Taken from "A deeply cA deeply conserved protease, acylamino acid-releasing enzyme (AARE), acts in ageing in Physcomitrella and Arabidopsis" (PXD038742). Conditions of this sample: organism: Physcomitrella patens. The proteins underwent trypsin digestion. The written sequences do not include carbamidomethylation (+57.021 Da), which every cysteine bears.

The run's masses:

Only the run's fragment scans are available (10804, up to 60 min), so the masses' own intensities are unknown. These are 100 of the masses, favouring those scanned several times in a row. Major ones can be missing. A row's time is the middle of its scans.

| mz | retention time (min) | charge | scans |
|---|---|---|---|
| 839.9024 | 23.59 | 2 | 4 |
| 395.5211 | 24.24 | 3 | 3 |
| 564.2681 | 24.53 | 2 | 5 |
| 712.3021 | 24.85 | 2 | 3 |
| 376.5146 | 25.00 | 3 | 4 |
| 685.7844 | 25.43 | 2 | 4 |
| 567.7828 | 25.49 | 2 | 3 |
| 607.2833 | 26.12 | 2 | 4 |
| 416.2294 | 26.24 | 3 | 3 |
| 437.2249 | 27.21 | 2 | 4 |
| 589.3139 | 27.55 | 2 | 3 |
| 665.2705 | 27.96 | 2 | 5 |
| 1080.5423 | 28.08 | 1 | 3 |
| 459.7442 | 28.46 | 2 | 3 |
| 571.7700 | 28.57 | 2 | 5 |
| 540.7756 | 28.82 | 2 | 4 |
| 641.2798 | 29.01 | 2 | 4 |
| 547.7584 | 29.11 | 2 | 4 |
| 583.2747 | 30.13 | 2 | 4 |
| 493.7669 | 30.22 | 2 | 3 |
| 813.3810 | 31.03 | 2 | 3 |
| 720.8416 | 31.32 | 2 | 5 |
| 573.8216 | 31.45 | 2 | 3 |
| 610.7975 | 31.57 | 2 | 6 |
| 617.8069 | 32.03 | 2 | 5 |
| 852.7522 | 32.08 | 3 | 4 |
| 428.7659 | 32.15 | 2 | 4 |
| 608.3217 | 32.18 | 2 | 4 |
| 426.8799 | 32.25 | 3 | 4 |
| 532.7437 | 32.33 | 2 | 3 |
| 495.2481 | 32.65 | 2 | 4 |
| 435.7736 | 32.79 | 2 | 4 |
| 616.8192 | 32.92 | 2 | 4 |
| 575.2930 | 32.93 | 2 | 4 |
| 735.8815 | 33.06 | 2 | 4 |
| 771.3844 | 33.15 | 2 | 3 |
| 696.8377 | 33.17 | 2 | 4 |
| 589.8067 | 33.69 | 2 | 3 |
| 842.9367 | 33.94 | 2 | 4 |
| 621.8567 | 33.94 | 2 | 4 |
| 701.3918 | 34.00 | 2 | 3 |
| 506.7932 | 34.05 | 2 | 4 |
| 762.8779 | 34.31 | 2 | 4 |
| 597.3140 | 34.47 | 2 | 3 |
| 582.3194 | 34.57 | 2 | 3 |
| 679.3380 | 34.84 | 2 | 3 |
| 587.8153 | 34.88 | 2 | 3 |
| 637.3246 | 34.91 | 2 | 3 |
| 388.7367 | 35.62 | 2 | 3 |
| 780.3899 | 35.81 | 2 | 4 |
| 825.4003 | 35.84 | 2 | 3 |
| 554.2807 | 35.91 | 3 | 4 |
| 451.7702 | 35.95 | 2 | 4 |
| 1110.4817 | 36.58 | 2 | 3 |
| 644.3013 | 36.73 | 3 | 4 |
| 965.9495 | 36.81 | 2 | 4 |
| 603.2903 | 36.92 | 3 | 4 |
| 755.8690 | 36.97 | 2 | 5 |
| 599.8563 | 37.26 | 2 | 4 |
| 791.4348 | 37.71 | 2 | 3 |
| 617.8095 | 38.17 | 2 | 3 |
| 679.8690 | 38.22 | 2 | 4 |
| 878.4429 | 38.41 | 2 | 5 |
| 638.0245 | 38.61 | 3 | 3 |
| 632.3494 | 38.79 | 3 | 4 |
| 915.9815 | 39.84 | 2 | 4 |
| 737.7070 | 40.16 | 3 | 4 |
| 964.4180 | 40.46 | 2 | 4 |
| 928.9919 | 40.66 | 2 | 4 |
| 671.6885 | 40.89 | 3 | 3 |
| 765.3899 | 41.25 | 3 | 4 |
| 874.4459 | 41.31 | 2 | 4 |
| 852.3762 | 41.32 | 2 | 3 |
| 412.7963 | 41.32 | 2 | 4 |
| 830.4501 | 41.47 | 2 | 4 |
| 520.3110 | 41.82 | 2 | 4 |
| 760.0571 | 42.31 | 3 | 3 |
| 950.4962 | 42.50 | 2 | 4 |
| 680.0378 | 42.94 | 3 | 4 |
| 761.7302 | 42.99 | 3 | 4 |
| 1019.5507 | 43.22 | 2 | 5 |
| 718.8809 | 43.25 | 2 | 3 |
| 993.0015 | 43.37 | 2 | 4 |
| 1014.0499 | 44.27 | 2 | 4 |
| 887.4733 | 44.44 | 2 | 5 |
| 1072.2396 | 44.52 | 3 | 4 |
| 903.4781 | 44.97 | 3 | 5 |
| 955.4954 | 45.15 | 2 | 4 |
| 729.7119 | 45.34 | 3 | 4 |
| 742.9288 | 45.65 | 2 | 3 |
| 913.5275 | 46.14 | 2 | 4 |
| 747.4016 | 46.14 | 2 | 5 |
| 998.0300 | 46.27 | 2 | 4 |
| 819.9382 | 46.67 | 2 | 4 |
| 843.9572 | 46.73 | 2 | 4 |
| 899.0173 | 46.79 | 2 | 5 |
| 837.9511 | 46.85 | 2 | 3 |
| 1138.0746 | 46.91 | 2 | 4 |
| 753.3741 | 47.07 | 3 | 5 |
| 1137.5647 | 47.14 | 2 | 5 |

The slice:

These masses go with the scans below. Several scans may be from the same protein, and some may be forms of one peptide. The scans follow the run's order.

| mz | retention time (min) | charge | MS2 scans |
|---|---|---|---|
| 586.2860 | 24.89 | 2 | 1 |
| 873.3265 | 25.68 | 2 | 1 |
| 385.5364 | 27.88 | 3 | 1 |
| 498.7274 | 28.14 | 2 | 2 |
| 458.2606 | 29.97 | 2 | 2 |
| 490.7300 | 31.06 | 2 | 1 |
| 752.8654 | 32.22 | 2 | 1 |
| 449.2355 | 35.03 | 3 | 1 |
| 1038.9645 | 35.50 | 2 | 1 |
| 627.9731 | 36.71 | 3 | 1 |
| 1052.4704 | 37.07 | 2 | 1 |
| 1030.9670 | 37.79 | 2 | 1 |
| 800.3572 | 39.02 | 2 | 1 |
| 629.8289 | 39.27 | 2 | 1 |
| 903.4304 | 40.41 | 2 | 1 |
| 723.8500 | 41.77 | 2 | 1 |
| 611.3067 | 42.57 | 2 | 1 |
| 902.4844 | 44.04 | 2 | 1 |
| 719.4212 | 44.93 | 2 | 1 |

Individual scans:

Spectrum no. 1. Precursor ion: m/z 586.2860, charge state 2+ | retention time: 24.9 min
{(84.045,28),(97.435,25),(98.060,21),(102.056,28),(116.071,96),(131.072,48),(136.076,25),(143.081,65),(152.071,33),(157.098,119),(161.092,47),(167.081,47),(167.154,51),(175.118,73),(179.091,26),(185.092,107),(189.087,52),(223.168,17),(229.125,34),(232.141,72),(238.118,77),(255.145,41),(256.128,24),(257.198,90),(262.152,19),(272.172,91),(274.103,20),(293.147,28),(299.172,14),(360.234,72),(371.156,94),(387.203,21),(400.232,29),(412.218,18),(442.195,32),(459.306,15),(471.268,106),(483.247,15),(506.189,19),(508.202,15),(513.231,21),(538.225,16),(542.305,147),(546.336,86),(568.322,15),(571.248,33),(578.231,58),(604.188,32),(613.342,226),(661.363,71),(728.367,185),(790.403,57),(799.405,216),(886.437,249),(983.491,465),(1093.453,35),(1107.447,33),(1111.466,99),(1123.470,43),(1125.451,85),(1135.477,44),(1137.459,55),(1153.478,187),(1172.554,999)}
Putative IDs:
* STPSADAAAQPR, 0.90
Annotated peaks:
  175.118 y1
  272.172 y2
  400.232 y3
  471.268 y4
  542.305 y5
  613.342 y6
  728.367 y7
  799.405 y8
  886.437 y9
  983.491 y10
  189.087 b2
  255.145 y2-NH3
  483.247 y10-H2O^2
  161.092 a2
  238.118 internal-PSA-H2O
  256.128 internal-PSA
  274.103 internal-SAD
  371.156 internal-PSAD
  442.195 internal-PSADA
  513.231 internal-PSADAA
  84.045 imm Q-NH3

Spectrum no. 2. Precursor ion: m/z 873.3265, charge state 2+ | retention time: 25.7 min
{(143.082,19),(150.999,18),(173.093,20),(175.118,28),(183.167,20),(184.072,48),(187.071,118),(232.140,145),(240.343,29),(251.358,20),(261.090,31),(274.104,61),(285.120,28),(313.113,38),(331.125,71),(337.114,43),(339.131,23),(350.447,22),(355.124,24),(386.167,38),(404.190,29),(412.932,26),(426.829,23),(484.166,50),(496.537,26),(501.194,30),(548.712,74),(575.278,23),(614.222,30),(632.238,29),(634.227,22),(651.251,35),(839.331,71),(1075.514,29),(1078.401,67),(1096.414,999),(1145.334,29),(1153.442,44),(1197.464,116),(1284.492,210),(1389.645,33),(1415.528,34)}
Putative IDs:
* GSGEMSTPCSTCSGDGR, 0.99
Annotated peaks:
  175.118 y1
  232.140 y2
  404.190 y4
  651.251 y6
  839.331 y8
  1096.414 y10
  548.712 y10^2
  1197.464 y11
  1284.492 y12
  1415.528 y13
  331.125 b4
  634.227 y6-NH3
  1078.401 y10-H2O
  184.072 b3-H2O
  313.113 b4-H2O
  632.238 b7-H2O
  187.071 internal-GE
  261.090 internal-EM
  274.104 internal-SGE

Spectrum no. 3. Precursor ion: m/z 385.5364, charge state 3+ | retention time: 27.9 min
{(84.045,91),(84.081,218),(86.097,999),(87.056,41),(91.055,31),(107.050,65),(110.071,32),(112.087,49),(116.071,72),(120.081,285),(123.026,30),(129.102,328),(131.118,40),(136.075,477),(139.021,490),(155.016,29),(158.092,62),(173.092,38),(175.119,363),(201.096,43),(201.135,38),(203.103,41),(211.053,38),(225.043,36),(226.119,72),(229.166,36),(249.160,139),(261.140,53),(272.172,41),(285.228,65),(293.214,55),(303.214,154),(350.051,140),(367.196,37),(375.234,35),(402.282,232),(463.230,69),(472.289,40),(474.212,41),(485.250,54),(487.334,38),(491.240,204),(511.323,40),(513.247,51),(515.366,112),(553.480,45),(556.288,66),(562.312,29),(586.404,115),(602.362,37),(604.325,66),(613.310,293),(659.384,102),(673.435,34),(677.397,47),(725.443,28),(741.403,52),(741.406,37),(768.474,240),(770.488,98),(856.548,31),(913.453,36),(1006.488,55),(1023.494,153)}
Putative IDs:
* IQGDKGAFYR, 0.90
Annotated peaks:
  175.119 y1
  485.250 y3
  556.288 y4
  613.310 y5
  741.403 y6
  913.453 y8
  158.092 y1-NH3
  1023.494 y9-H2O
  84.045 imm Q-NH3
  84.081 imm K-NH3
  86.097 imm L/I
  112.087 imm R-NH3
  120.081 imm F
  136.075 imm Y

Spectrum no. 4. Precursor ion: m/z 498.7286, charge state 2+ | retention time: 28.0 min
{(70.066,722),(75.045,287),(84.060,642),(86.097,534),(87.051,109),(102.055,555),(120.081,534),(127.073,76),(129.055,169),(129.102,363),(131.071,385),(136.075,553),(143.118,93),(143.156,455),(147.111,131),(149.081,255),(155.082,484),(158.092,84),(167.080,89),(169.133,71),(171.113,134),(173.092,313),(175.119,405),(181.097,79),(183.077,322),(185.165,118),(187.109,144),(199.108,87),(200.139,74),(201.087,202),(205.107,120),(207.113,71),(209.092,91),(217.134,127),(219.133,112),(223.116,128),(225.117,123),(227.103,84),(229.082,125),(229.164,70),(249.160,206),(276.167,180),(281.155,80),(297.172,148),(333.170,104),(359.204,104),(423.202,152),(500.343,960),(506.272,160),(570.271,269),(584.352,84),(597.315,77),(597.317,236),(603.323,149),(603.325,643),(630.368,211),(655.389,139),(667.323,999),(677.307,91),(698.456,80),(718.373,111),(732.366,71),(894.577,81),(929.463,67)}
Putative IDs:
* EAEPFM[Oxidation]TR, 0.99
Annotated peaks:
  175.119 y1
  276.167 y2
  423.202 y3
  570.271 y4
  667.323 y5
  201.087 b2
  158.092 y1-NH3
  359.204 y3-CH4SO
  506.272 y4-CH4SO
  603.325 y5-CH4SO
  732.366 y6-CH4SO
  183.077 b2-H2O
  102.055 a1
  173.092 a2
  70.066 imm P
  120.081 imm F

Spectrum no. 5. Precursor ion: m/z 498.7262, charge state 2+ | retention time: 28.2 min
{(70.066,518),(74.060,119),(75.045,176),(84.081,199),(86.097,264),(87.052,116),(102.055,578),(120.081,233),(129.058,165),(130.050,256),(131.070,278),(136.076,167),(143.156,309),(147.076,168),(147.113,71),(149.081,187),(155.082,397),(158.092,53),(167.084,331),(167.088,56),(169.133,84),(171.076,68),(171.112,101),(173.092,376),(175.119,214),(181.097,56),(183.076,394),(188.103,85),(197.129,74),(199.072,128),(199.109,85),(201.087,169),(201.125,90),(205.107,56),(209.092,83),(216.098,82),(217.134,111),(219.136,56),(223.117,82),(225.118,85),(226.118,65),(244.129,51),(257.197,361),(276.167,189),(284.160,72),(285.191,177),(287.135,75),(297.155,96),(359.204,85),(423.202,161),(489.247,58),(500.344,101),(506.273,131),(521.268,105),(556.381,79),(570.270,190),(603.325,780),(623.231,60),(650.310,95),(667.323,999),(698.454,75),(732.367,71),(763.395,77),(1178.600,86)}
Same precursor as scan 4 and at about the same time. The peaks in common include that scan's b2, y1, y2, y3, y4 and y5.
Putative IDs:
* EAEPFM[Oxidation]TR, 0.99
Annotated peaks:
  175.119 y1
  276.167 y2
  423.202 y3
  570.270 y4
  667.323 y5
  201.087 b2
  158.092 y1-NH3
  359.204 y3-CH4SO
  506.273 y4-CH4SO
  603.325 y5-CH4SO
  732.367 y6-CH4SO
  183.076 b2-H2O
  102.055 a1
  173.092 a2
  70.066 imm P
  74.060 imm T
  120.081 imm F
Likely interfering peptide: NTVTADKLESTASR [z=3] - b2 216.098, y5 521.268, y6 650.310, y7 763.395, y11 1178.600

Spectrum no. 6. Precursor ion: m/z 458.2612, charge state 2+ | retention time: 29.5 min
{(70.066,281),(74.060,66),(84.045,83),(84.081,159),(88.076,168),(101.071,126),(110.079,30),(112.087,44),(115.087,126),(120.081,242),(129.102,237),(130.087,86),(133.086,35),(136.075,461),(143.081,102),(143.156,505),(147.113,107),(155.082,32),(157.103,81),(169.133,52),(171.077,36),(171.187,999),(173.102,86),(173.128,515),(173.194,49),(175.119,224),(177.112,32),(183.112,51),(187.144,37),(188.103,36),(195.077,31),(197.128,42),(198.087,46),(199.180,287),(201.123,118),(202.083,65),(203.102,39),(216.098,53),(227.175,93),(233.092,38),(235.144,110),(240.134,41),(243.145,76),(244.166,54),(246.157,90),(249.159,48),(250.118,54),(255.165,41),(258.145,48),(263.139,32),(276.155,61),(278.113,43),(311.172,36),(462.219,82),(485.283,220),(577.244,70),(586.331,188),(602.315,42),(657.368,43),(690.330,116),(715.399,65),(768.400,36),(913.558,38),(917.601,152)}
Putative IDs:
* TVLGPDSVK, 0.45
Annotated peaks:
  147.113 y1
  602.315 y6
  715.399 y7
  201.123 b2
  129.102 y1-H2O
  130.087 y1-NH3
  183.112 b2-H2O
  74.060 a1
  173.128 a2
  70.066 imm P
  84.081 imm K-NH3

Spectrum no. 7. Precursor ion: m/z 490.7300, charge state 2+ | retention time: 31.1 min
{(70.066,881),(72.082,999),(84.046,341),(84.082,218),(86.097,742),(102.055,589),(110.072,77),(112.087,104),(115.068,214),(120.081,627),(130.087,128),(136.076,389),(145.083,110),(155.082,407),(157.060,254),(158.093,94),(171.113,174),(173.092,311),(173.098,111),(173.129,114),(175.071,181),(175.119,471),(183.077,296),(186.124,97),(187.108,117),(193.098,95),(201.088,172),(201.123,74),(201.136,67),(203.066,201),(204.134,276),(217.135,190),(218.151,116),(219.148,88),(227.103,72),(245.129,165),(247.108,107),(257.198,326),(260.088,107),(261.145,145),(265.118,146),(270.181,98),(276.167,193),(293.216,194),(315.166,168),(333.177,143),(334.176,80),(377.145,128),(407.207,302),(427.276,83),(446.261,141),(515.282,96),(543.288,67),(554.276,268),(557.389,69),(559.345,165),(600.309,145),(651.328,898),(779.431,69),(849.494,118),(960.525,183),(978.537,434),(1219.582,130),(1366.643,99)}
Relative to scan 5, this peptide measures about 15.99 Da lighter. Recurring here: scan 5's b2, y1 and y2. Moved by the same mass: that scan's y3 to 407.207, y4 to 554.276, y5 to 651.328.
Putative IDs:
* EAEPFMTR, 0.99
Annotated peaks:
  175.119 y1
  276.167 y2
  407.207 y3
  554.276 y4
  651.328 y5
  201.088 b2
  158.093 y1-NH3
  183.077 b2-H2O
  102.055 a1
  173.092 a2
  70.066 imm P
  84.046 imm E-H2O
  112.087 imm R-NH3
  120.081 imm F

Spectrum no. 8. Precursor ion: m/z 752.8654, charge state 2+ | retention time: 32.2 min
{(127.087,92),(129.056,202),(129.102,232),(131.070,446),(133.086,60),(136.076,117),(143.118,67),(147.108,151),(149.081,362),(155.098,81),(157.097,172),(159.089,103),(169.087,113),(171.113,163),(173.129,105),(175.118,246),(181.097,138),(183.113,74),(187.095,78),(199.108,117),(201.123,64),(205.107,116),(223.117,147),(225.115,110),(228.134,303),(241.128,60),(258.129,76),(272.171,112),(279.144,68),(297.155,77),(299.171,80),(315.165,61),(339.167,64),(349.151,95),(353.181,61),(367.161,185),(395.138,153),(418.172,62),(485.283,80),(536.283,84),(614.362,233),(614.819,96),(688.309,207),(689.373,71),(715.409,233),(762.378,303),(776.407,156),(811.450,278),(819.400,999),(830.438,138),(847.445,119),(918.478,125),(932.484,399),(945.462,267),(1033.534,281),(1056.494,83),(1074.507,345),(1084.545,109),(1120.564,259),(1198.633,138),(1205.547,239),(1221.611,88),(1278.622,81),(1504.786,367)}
Putative IDs:
* EGPTSTIGPETYPR, 0.99
Annotated peaks:
  175.118 y1
  272.171 y2
  536.283 y4
  762.378 y6
  819.400 y7
  932.484 y8
  1033.534 y9
  1120.564 y10
  1221.611 y11
  367.161 b4-H2O
  136.076 imm Y

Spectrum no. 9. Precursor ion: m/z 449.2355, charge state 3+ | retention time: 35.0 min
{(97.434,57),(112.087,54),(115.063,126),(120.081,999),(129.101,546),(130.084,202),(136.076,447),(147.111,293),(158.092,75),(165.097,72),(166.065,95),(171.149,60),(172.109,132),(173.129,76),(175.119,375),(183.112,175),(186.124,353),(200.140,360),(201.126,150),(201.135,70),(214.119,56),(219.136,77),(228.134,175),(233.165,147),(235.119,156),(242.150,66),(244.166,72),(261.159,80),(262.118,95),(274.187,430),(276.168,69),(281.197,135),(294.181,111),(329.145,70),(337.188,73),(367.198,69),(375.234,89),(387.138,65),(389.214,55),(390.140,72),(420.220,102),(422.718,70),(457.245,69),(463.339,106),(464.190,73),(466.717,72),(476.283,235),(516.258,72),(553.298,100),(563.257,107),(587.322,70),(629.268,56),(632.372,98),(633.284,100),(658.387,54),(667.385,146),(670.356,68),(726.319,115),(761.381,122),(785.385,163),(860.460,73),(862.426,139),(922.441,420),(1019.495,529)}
Putative IDs:
* INVPHDNVYFK, 0.99
Annotated peaks:
  147.111 y1
  294.181 y2
  457.245 y3
  670.356 y5
  785.385 y6
  922.441 y7
  1019.495 y8
  228.134 b2
  129.101 y1-H2O
  200.140 a2
  329.145 internal-DNV
  464.190 internal-PHDN
  563.257 internal-PHDNV
  726.319 internal-PHDNVY
  120.081 imm F
  136.076 imm Y

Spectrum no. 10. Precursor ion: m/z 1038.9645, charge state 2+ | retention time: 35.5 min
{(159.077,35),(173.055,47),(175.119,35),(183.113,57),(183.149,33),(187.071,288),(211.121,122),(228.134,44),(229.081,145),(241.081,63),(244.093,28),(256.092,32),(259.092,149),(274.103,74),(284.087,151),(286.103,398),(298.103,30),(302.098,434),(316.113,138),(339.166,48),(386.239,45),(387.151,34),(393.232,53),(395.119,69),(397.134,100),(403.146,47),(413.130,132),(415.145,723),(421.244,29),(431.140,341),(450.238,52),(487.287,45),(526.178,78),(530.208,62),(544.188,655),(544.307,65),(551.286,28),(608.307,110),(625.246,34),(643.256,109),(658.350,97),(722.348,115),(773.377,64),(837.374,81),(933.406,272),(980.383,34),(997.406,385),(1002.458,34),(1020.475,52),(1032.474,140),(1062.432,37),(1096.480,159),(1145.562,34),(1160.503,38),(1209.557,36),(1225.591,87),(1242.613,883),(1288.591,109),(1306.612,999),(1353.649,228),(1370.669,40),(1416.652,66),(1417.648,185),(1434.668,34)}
Putative IDs:
* [Acetyl]-ADGEEVQPLVCDNGTGM[Oxidation]VK, 0.99
Annotated peaks:
  450.238 y4
  551.286 y5
  608.307 y6
  722.348 y7
  837.374 y8
  997.406 y9
  1096.480 y10
  1209.557 y11
  1306.612 y12
  1434.668 y13
  229.081 b2
  286.103 b3
  415.145 b4
  544.188 b5
  643.256 b6
  386.239 y4-CH4SO
  487.287 y5-CH4SO
  544.307 y6-CH4SO
  658.350 y7-CH4SO
  773.377 y8-CH4SO
  933.406 y9-CH4SO
  980.383 y9-NH3
  1032.474 y10-CH4SO
  1145.562 y11-CH4SO
  1242.613 y12-CH4SO
  1288.591 y12-H2O
  1370.669 y13-CH4SO
  1416.652 y13-H2O
  1417.648 y13-NH3
  397.134 b4-H2O
  526.178 b5-H2O
  625.246 b6-H2O
  387.151 a4
  159.077 internal-GT
  173.055 internal-DG
  187.071 internal-GE
  228.134 internal-VQ
  241.081 internal-EE-H2O
  259.092 internal-EE
  284.087 internal-DGE-H2O
  298.103 internal-GEE-H2O
  302.098 internal-DGE
  316.113 internal-GEE
  431.140 internal-DGEE

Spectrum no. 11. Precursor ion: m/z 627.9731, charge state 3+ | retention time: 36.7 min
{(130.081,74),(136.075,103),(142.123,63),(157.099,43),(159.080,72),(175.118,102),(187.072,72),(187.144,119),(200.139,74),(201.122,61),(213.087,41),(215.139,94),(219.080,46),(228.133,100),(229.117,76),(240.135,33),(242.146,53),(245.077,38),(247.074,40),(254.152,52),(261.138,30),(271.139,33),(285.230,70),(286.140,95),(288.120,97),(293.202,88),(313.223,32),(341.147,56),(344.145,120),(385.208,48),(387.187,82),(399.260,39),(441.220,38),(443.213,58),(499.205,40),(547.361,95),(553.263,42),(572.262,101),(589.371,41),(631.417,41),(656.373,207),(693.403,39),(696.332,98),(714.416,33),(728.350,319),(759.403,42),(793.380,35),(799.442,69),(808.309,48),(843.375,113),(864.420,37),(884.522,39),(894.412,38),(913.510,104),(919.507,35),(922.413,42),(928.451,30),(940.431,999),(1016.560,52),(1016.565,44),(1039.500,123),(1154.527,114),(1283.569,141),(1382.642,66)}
Putative IDs:
* ITGEVVEDVPDGVMHER, 0.99
Annotated peaks:
  175.118 y1
  441.220 y3
  572.262 y4
  728.350 y6
  843.375 y7
  940.431 y8
  1039.500 y9
  1154.527 y10
  1283.569 y11
  1382.642 y12
  215.139 b2
  922.413 y8-H2O
  254.152 b3-H2O
  187.144 a2
  187.072 internal-GE
  201.122 internal-EV-CO
  213.087 internal-PD
  229.117 internal-EV
  245.077 internal-ED
  286.140 internal-GEV
  288.120 internal-TGE
  344.145 internal-VED
  385.208 internal-GEVV
  387.187 internal-TGEV
  443.213 internal-VVED

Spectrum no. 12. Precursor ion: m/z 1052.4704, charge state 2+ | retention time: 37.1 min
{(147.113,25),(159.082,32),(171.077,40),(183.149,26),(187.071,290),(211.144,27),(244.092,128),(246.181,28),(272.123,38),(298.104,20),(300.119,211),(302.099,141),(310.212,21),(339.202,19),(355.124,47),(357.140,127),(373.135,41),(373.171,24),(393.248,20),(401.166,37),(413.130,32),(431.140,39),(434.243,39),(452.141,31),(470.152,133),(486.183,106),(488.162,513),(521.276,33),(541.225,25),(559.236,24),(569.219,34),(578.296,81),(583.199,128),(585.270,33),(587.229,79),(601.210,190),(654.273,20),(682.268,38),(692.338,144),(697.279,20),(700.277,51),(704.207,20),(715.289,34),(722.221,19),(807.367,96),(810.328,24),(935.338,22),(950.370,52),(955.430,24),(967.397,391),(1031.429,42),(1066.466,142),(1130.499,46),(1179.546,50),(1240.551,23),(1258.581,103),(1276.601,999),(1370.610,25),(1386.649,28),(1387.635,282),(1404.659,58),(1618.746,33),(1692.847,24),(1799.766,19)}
Putative IDs:
* [Acetyl]-AGEGEDVQPLVCDNGSGMVK, 0.99
Annotated peaks:
  147.113 y1
  246.181 y2
  434.243 y4
  521.276 y5
  578.296 y6
  692.338 y7
  807.367 y8
  967.397 y9
  1066.466 y10
  1179.546 y11
  1276.601 y12
  1404.659 y13
  1618.746 y15
  171.077 b2
  300.119 b3
  357.140 b4
  486.183 b5
  601.210 b6
  700.277 b7
  950.370 y9-NH3
  1258.581 y12-H2O
  1386.649 y13-H2O
  1387.635 y13-NH3
  583.199 b6-H2O
  682.268 b7-H2O
  810.328 b8-H2O
  272.123 a3
  183.149 internal-PL-CO
  187.071 internal-GE
  211.144 internal-PL
  244.092 internal-GEG
  302.099 internal-GED
  310.212 internal-PLV
  339.202 internal-QPL
  373.135 internal-GEGE
  401.166 internal-GEDV
  431.140 internal-EGED
  585.270 internal-PLVCD

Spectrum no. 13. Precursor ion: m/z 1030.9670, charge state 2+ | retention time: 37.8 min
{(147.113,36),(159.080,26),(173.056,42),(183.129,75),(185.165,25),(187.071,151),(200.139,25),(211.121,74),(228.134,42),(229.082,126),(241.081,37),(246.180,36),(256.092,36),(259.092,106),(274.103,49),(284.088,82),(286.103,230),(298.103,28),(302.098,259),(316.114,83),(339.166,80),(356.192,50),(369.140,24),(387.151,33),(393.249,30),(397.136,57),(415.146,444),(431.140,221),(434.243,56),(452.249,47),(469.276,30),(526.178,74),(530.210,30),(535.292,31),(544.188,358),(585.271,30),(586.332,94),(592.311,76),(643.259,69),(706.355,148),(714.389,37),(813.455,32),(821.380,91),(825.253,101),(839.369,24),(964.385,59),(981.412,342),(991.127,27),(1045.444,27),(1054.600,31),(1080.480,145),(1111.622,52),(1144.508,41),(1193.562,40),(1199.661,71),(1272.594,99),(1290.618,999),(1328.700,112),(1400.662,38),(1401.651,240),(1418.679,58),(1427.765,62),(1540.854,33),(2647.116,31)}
Relative to scan 10, this peptide measures about 15.99 Da lighter. Shared peaks include scan 10's b2, b3, b4, b5 and b6. Moved by the same mass: scan 10's y4 to 434.243, y5 to 535.292, y6 to 592.311, y7 to 706.355, y8 to 821.380.
Putative IDs:
* [Acetyl]-ADGEEVQPLVCDNGTGMVK, 0.99
Annotated peaks:
  147.113 y1
  246.180 y2
  434.243 y4
  535.292 y5
  592.311 y6
  706.355 y7
  821.380 y8
  981.412 y9
  1080.480 y10
  1193.562 y11
  1290.618 y12
  1418.679 y13
  229.082 b2
  286.103 b3
  415.146 b4
  544.188 b5
  643.259 b6
  964.385 y9-NH3
  1400.662 y13-H2O
  1401.651 y13-NH3
  397.136 b4-H2O
  526.178 b5-H2O
  387.151 a4
  173.056 internal-DG
  187.071 internal-GE
  200.139 internal-VQ-CO
  228.134 internal-VQ
  241.081 internal-EE-H2O
  259.092 internal-EE
  284.088 internal-DGE-H2O
  298.103 internal-GEE-H2O
  302.098 internal-DGE
  316.114 internal-GEE
  431.140 internal-DGEE
  585.271 internal-PLVCD

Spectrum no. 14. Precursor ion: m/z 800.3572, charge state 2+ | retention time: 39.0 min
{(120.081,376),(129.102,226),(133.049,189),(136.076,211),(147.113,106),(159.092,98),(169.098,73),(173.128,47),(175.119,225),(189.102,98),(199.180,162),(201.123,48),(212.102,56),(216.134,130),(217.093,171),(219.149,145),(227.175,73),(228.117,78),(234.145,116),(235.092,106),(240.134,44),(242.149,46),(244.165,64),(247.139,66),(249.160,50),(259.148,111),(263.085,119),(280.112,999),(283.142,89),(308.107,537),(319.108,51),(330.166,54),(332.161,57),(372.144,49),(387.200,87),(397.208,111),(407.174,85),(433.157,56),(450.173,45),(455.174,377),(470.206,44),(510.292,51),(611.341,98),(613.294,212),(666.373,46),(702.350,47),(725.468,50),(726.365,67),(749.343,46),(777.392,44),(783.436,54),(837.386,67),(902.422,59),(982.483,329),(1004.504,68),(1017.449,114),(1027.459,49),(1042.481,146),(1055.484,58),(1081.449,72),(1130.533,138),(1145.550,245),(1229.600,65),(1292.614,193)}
Putative IDs:
* CFFYGAQDTLYSK, 0.90
Annotated peaks:
  147.113 y1
  234.145 y2
  397.208 y3
  510.292 y4
  611.341 y5
  726.365 y6
  982.483 y9
  1145.550 y10
  1292.614 y11
  308.107 b2
  455.174 b3
  129.102 y1-H2O
  216.134 y2-H2O
  280.112 a2
  330.166 internal-DTL
  120.081 imm F
  136.076 imm Y

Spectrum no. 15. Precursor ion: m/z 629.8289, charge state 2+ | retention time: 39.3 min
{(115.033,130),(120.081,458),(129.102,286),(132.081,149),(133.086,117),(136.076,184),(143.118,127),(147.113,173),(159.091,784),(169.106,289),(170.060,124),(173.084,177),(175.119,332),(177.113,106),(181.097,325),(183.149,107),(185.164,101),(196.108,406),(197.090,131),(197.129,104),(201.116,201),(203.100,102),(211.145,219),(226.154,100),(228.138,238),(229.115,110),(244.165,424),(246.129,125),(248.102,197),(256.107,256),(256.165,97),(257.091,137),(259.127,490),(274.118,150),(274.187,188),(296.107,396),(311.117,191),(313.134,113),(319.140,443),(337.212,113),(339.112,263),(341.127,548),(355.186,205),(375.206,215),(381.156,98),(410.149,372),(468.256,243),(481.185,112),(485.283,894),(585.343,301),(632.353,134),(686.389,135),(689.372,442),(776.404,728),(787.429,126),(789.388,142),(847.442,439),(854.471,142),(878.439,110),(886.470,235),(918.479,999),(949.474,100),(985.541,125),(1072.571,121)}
Putative IDs:
* WSVAETPIMPK, 0.99
Annotated peaks:
  147.113 y1
  244.165 y2
  375.206 y3
  585.343 y5
  686.389 y6
  886.470 y8
  985.541 y9
  1072.571 y10
  274.118 b2
  129.102 y1-H2O
  226.154 y2-H2O
  256.107 b2-H2O
  159.091 imm W

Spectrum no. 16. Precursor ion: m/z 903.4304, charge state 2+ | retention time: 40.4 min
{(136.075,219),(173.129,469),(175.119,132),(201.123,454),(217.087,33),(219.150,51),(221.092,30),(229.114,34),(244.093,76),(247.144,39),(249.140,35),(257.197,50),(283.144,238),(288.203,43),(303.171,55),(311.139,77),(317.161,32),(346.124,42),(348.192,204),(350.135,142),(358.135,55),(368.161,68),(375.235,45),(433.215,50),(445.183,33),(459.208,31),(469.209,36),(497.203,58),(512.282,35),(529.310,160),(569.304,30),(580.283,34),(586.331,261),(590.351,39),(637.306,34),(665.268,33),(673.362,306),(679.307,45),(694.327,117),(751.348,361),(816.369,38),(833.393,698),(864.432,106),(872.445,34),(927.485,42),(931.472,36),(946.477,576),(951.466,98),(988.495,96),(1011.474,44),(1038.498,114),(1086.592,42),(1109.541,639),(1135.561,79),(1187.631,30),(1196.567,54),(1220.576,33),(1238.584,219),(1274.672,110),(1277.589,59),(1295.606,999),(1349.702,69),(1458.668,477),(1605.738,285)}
Putative IDs:
* TVFYGEYLCSGPGSIR, 0.99
Annotated peaks:
  175.119 y1
  288.203 y2
  375.235 y3
  529.310 y5
  586.331 y6
  673.362 y7
  833.393 y8
  946.477 y9
  1109.541 y10
  1238.584 y11
  1295.606 y12
  1458.668 y13
  1605.738 y14
  201.123 b2
  348.192 b3
  512.282 y5-NH3
  569.304 y6-NH3
  816.369 y8-NH3
  1220.576 y11-H2O
  1277.589 y12-H2O
  679.307 b6-H2O
  173.129 a2
  219.150 internal-VF-CO
  221.092 internal-YG
  247.144 internal-VF
  283.144 internal-FY-CO
  311.139 internal-FY
  350.135 internal-YGE
  368.161 internal-FYG
  497.203 internal-FYGE
  136.075 imm Y
Likely interfering peptide: GGGGSFGYSYGGGSGGGFSASSLGGGFGGGSR [z=3] - y5 433.215, y6 580.283, y7 637.306, y8 694.327, y9 751.348, y10 864.432, y11 951.466, y12 1038.498, y14 1196.567

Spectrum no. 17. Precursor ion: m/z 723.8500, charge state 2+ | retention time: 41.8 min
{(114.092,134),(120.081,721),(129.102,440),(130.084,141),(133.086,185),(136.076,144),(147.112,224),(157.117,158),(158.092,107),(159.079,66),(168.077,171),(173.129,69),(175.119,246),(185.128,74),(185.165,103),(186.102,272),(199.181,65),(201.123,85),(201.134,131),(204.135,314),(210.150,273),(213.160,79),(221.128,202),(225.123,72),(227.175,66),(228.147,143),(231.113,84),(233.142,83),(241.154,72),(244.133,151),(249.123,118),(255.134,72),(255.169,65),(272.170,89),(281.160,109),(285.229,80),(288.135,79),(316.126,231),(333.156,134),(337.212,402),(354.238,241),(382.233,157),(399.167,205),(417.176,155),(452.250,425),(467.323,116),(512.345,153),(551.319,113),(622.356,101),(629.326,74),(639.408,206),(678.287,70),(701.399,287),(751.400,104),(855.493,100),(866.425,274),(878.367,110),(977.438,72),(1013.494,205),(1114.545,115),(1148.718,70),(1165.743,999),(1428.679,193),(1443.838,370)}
Putative IDs:
* QGFTFDEAVTFGK, 0.99
Annotated peaks:
  147.112 y1
  204.135 y2
  452.250 y4
  551.319 y5
  622.356 y6
  751.400 y7
  866.425 y8
  1013.494 y9
  1114.545 y10
  333.156 b3
  129.102 y1-H2O
  130.084 y1-NH3
  168.077 b2-H2O
  316.126 b3-NH3
  417.176 b4-NH3
  678.287 b6-H2O
  878.367 b8-H2O
  977.438 b9-H2O
  158.092 a2
  120.081 imm F

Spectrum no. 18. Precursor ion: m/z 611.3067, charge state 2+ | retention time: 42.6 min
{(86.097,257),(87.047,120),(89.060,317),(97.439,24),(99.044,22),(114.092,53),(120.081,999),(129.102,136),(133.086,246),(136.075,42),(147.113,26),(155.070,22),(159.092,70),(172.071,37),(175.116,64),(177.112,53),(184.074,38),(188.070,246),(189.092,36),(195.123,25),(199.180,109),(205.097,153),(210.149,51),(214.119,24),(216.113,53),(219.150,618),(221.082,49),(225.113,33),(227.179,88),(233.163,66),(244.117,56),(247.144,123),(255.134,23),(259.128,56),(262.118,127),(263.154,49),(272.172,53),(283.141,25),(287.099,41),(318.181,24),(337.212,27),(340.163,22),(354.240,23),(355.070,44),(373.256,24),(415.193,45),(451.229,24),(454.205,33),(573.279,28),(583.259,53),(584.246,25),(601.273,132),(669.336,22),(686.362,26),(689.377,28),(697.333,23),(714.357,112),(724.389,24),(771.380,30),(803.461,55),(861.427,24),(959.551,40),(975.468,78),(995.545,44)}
Putative IDs:
* FVNGDKWLGW, 0.99
Annotated peaks:
  205.097 y1
  262.118 y2
  689.377 y5
  861.427 y7
  975.468 y8
  247.144 b2
  219.150 a2
  172.071 internal-NG
  214.119 internal-VN
  287.099 internal-NGD
  415.193 internal-NGDK
  86.097 imm L/I
  120.081 imm F
  159.092 imm W

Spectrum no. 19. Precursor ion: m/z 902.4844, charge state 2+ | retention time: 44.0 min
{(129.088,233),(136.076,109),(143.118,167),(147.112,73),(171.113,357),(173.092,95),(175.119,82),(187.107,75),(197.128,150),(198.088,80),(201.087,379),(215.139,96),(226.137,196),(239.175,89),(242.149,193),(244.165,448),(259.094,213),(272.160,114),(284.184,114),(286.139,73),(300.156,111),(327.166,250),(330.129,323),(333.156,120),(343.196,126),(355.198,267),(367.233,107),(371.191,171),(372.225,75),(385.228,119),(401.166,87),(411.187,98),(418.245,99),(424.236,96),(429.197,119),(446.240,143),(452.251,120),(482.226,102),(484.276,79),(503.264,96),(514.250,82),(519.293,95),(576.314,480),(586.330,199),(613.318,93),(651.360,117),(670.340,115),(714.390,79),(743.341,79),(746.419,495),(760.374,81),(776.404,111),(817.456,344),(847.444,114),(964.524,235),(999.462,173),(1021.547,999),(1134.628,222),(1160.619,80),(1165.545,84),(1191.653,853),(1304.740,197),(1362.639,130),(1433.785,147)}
Putative IDs:
* AVAEELGLGFAGIGFQPK, 0.99
Annotated peaks:
  147.112 y1
  244.165 y2
  372.225 y3
  519.293 y4
  576.314 y5
  746.419 y7
  817.456 y8
  964.524 y9
  1021.547 y10
  1134.628 y11
  1191.653 y12
  1304.740 y13
  1433.785 y14
  171.113 b2
  242.149 b3
  371.191 b4
  613.318 b6
  670.340 b7
  355.198 y3-NH3
  482.226 b5-H2O
  143.118 a2
  343.196 a4
  173.092 internal-AE-CO
  201.087 internal-AE
  259.094 internal-EE
  300.156 internal-VAE
  330.129 internal-AEE
  333.156 internal-GFQ
  429.197 internal-VAEE
  446.240 internal-IGFQ

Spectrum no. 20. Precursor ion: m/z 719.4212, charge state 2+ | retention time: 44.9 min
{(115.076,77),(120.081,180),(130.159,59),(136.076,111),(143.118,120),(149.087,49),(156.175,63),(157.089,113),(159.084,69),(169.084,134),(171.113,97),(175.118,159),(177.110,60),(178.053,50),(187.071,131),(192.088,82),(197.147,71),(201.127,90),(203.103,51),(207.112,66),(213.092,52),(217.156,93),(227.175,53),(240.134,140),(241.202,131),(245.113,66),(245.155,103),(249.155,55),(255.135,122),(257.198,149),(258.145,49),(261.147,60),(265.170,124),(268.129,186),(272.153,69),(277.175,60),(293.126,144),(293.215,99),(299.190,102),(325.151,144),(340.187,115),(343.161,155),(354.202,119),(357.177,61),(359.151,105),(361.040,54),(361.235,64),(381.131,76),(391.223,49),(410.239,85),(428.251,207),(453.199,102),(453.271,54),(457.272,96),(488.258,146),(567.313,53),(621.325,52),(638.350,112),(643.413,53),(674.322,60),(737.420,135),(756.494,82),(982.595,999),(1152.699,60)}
Putative IDs:
* EGVGIPEILNAVVK, 0.90
Annotated peaks:
  643.413 y6
  756.494 y7
  982.595 y9
  1152.699 y11
  187.071 b2
  343.161 b4
  268.129 b3-H2O
  325.151 b4-H2O
  258.145 a3
  340.187 internal-IPE
  453.271 internal-IPEI
  567.313 internal-PEILN
  638.350 internal-PEILNA

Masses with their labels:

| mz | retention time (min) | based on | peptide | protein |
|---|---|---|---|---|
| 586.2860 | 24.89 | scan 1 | STPSADAAAQPR | Rho termination factor-like N-terminal domain-containing protein (A0A7I4CIB6) |
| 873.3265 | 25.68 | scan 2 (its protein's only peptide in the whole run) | GSGEMSTPCSTCSGDGR | Uncharacterized protein (A9SM84) (rests on one peptide) |
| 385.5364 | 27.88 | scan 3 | IQGDKGAFYR | Pectinesterase (A0A2K1IDP0) |
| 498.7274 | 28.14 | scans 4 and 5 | EAEPFM[Oxidation]TR | Pectinesterase (A0A2K1IDP0) |
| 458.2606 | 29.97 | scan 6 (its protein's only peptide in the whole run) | TVLGPDSVK (only a guess) | Protein kinase domain-containing protein (A0A7I4BJF5), if the peptide is right (rests on one peptide) |
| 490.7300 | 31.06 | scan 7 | EAEPFMTR | Pectinesterase (A0A2K1IDP0) |
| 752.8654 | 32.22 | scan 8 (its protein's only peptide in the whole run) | EGPTSTIGPETYPR | BAT2 N-terminal domain-containing protein (A0A2K1KA45) (rests on one peptide) |
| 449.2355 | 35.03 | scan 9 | INVPHDNVYFK | Pectinesterase (A0A2K1IDP0) |
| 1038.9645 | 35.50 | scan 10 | [Acetyl]-ADGEEVQPLVCDNGTGM[Oxidation]VK | a variant or close relative of Act5 |
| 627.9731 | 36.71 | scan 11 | ITGEVVEDVPDGVMHER | Uncharacterized protein (A0A7I4BJU3) |
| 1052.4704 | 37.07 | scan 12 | [Acetyl]-AGEGEDVQPLVCDNGSGMVK | Act5 |
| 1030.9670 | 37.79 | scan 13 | [Acetyl]-ADGEEVQPLVCDNGTGMVK | a variant or close relative of Act5 |
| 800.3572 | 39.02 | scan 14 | CFFYGAQDTLYSK | Pectinesterase (A0A2K1IDP0) |
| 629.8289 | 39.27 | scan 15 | WSVAETPIMPK | glutamate--cysteine ligase (A0A2K1KZL1) |
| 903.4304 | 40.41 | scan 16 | TVFYGEYLCSGPGSIR | Pectinesterase (A0A2K1IDP0) |
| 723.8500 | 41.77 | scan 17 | QGFTFDEAVTFGK | Uncharacterized protein (A0A7I4BJU3) |
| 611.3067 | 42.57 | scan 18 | FVNGDKWLGW | Pectinesterase (A0A2K1IDP0) |
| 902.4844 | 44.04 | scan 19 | AVAEELGLGFAGIGFQPK | glutamate--cysteine ligase (A0A2K1KZL1) |
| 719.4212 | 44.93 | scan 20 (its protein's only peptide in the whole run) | EGVGIPEILNAVVK | PHYPADRAFT_158777 (rests on one peptide) |

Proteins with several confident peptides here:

- Scans 3, 4, 5, 7, 9, 14, 16 and 18: 6 peptides of Pectinesterase (LOC112277422, A0A2K1IDP0, Physcomitrium patens). These scans cover residues 115-125, 186-208, 316-331, 345-352 and 354-363 of its 363 residues.
- Scans 10, 12 and 13: 2 peptides of Actin 5 (Act5, A9TZ58, Physcomitrium patens) or of its close relatives.
- Scans 11 and 17: 2 peptides of Uncharacterized protein (LOC112272872, A0A7I4BJU3, Physcomitrium patens). These scans cover residues 101-117 and 386-398 of its 531 residues.
- Scans 15 and 19: 2 peptides of glutamate--cysteine ligase (LOC112278860, A0A2K1KZL1, Physcomitrium patens). These scans cover residues 207-235 of its 531 residues.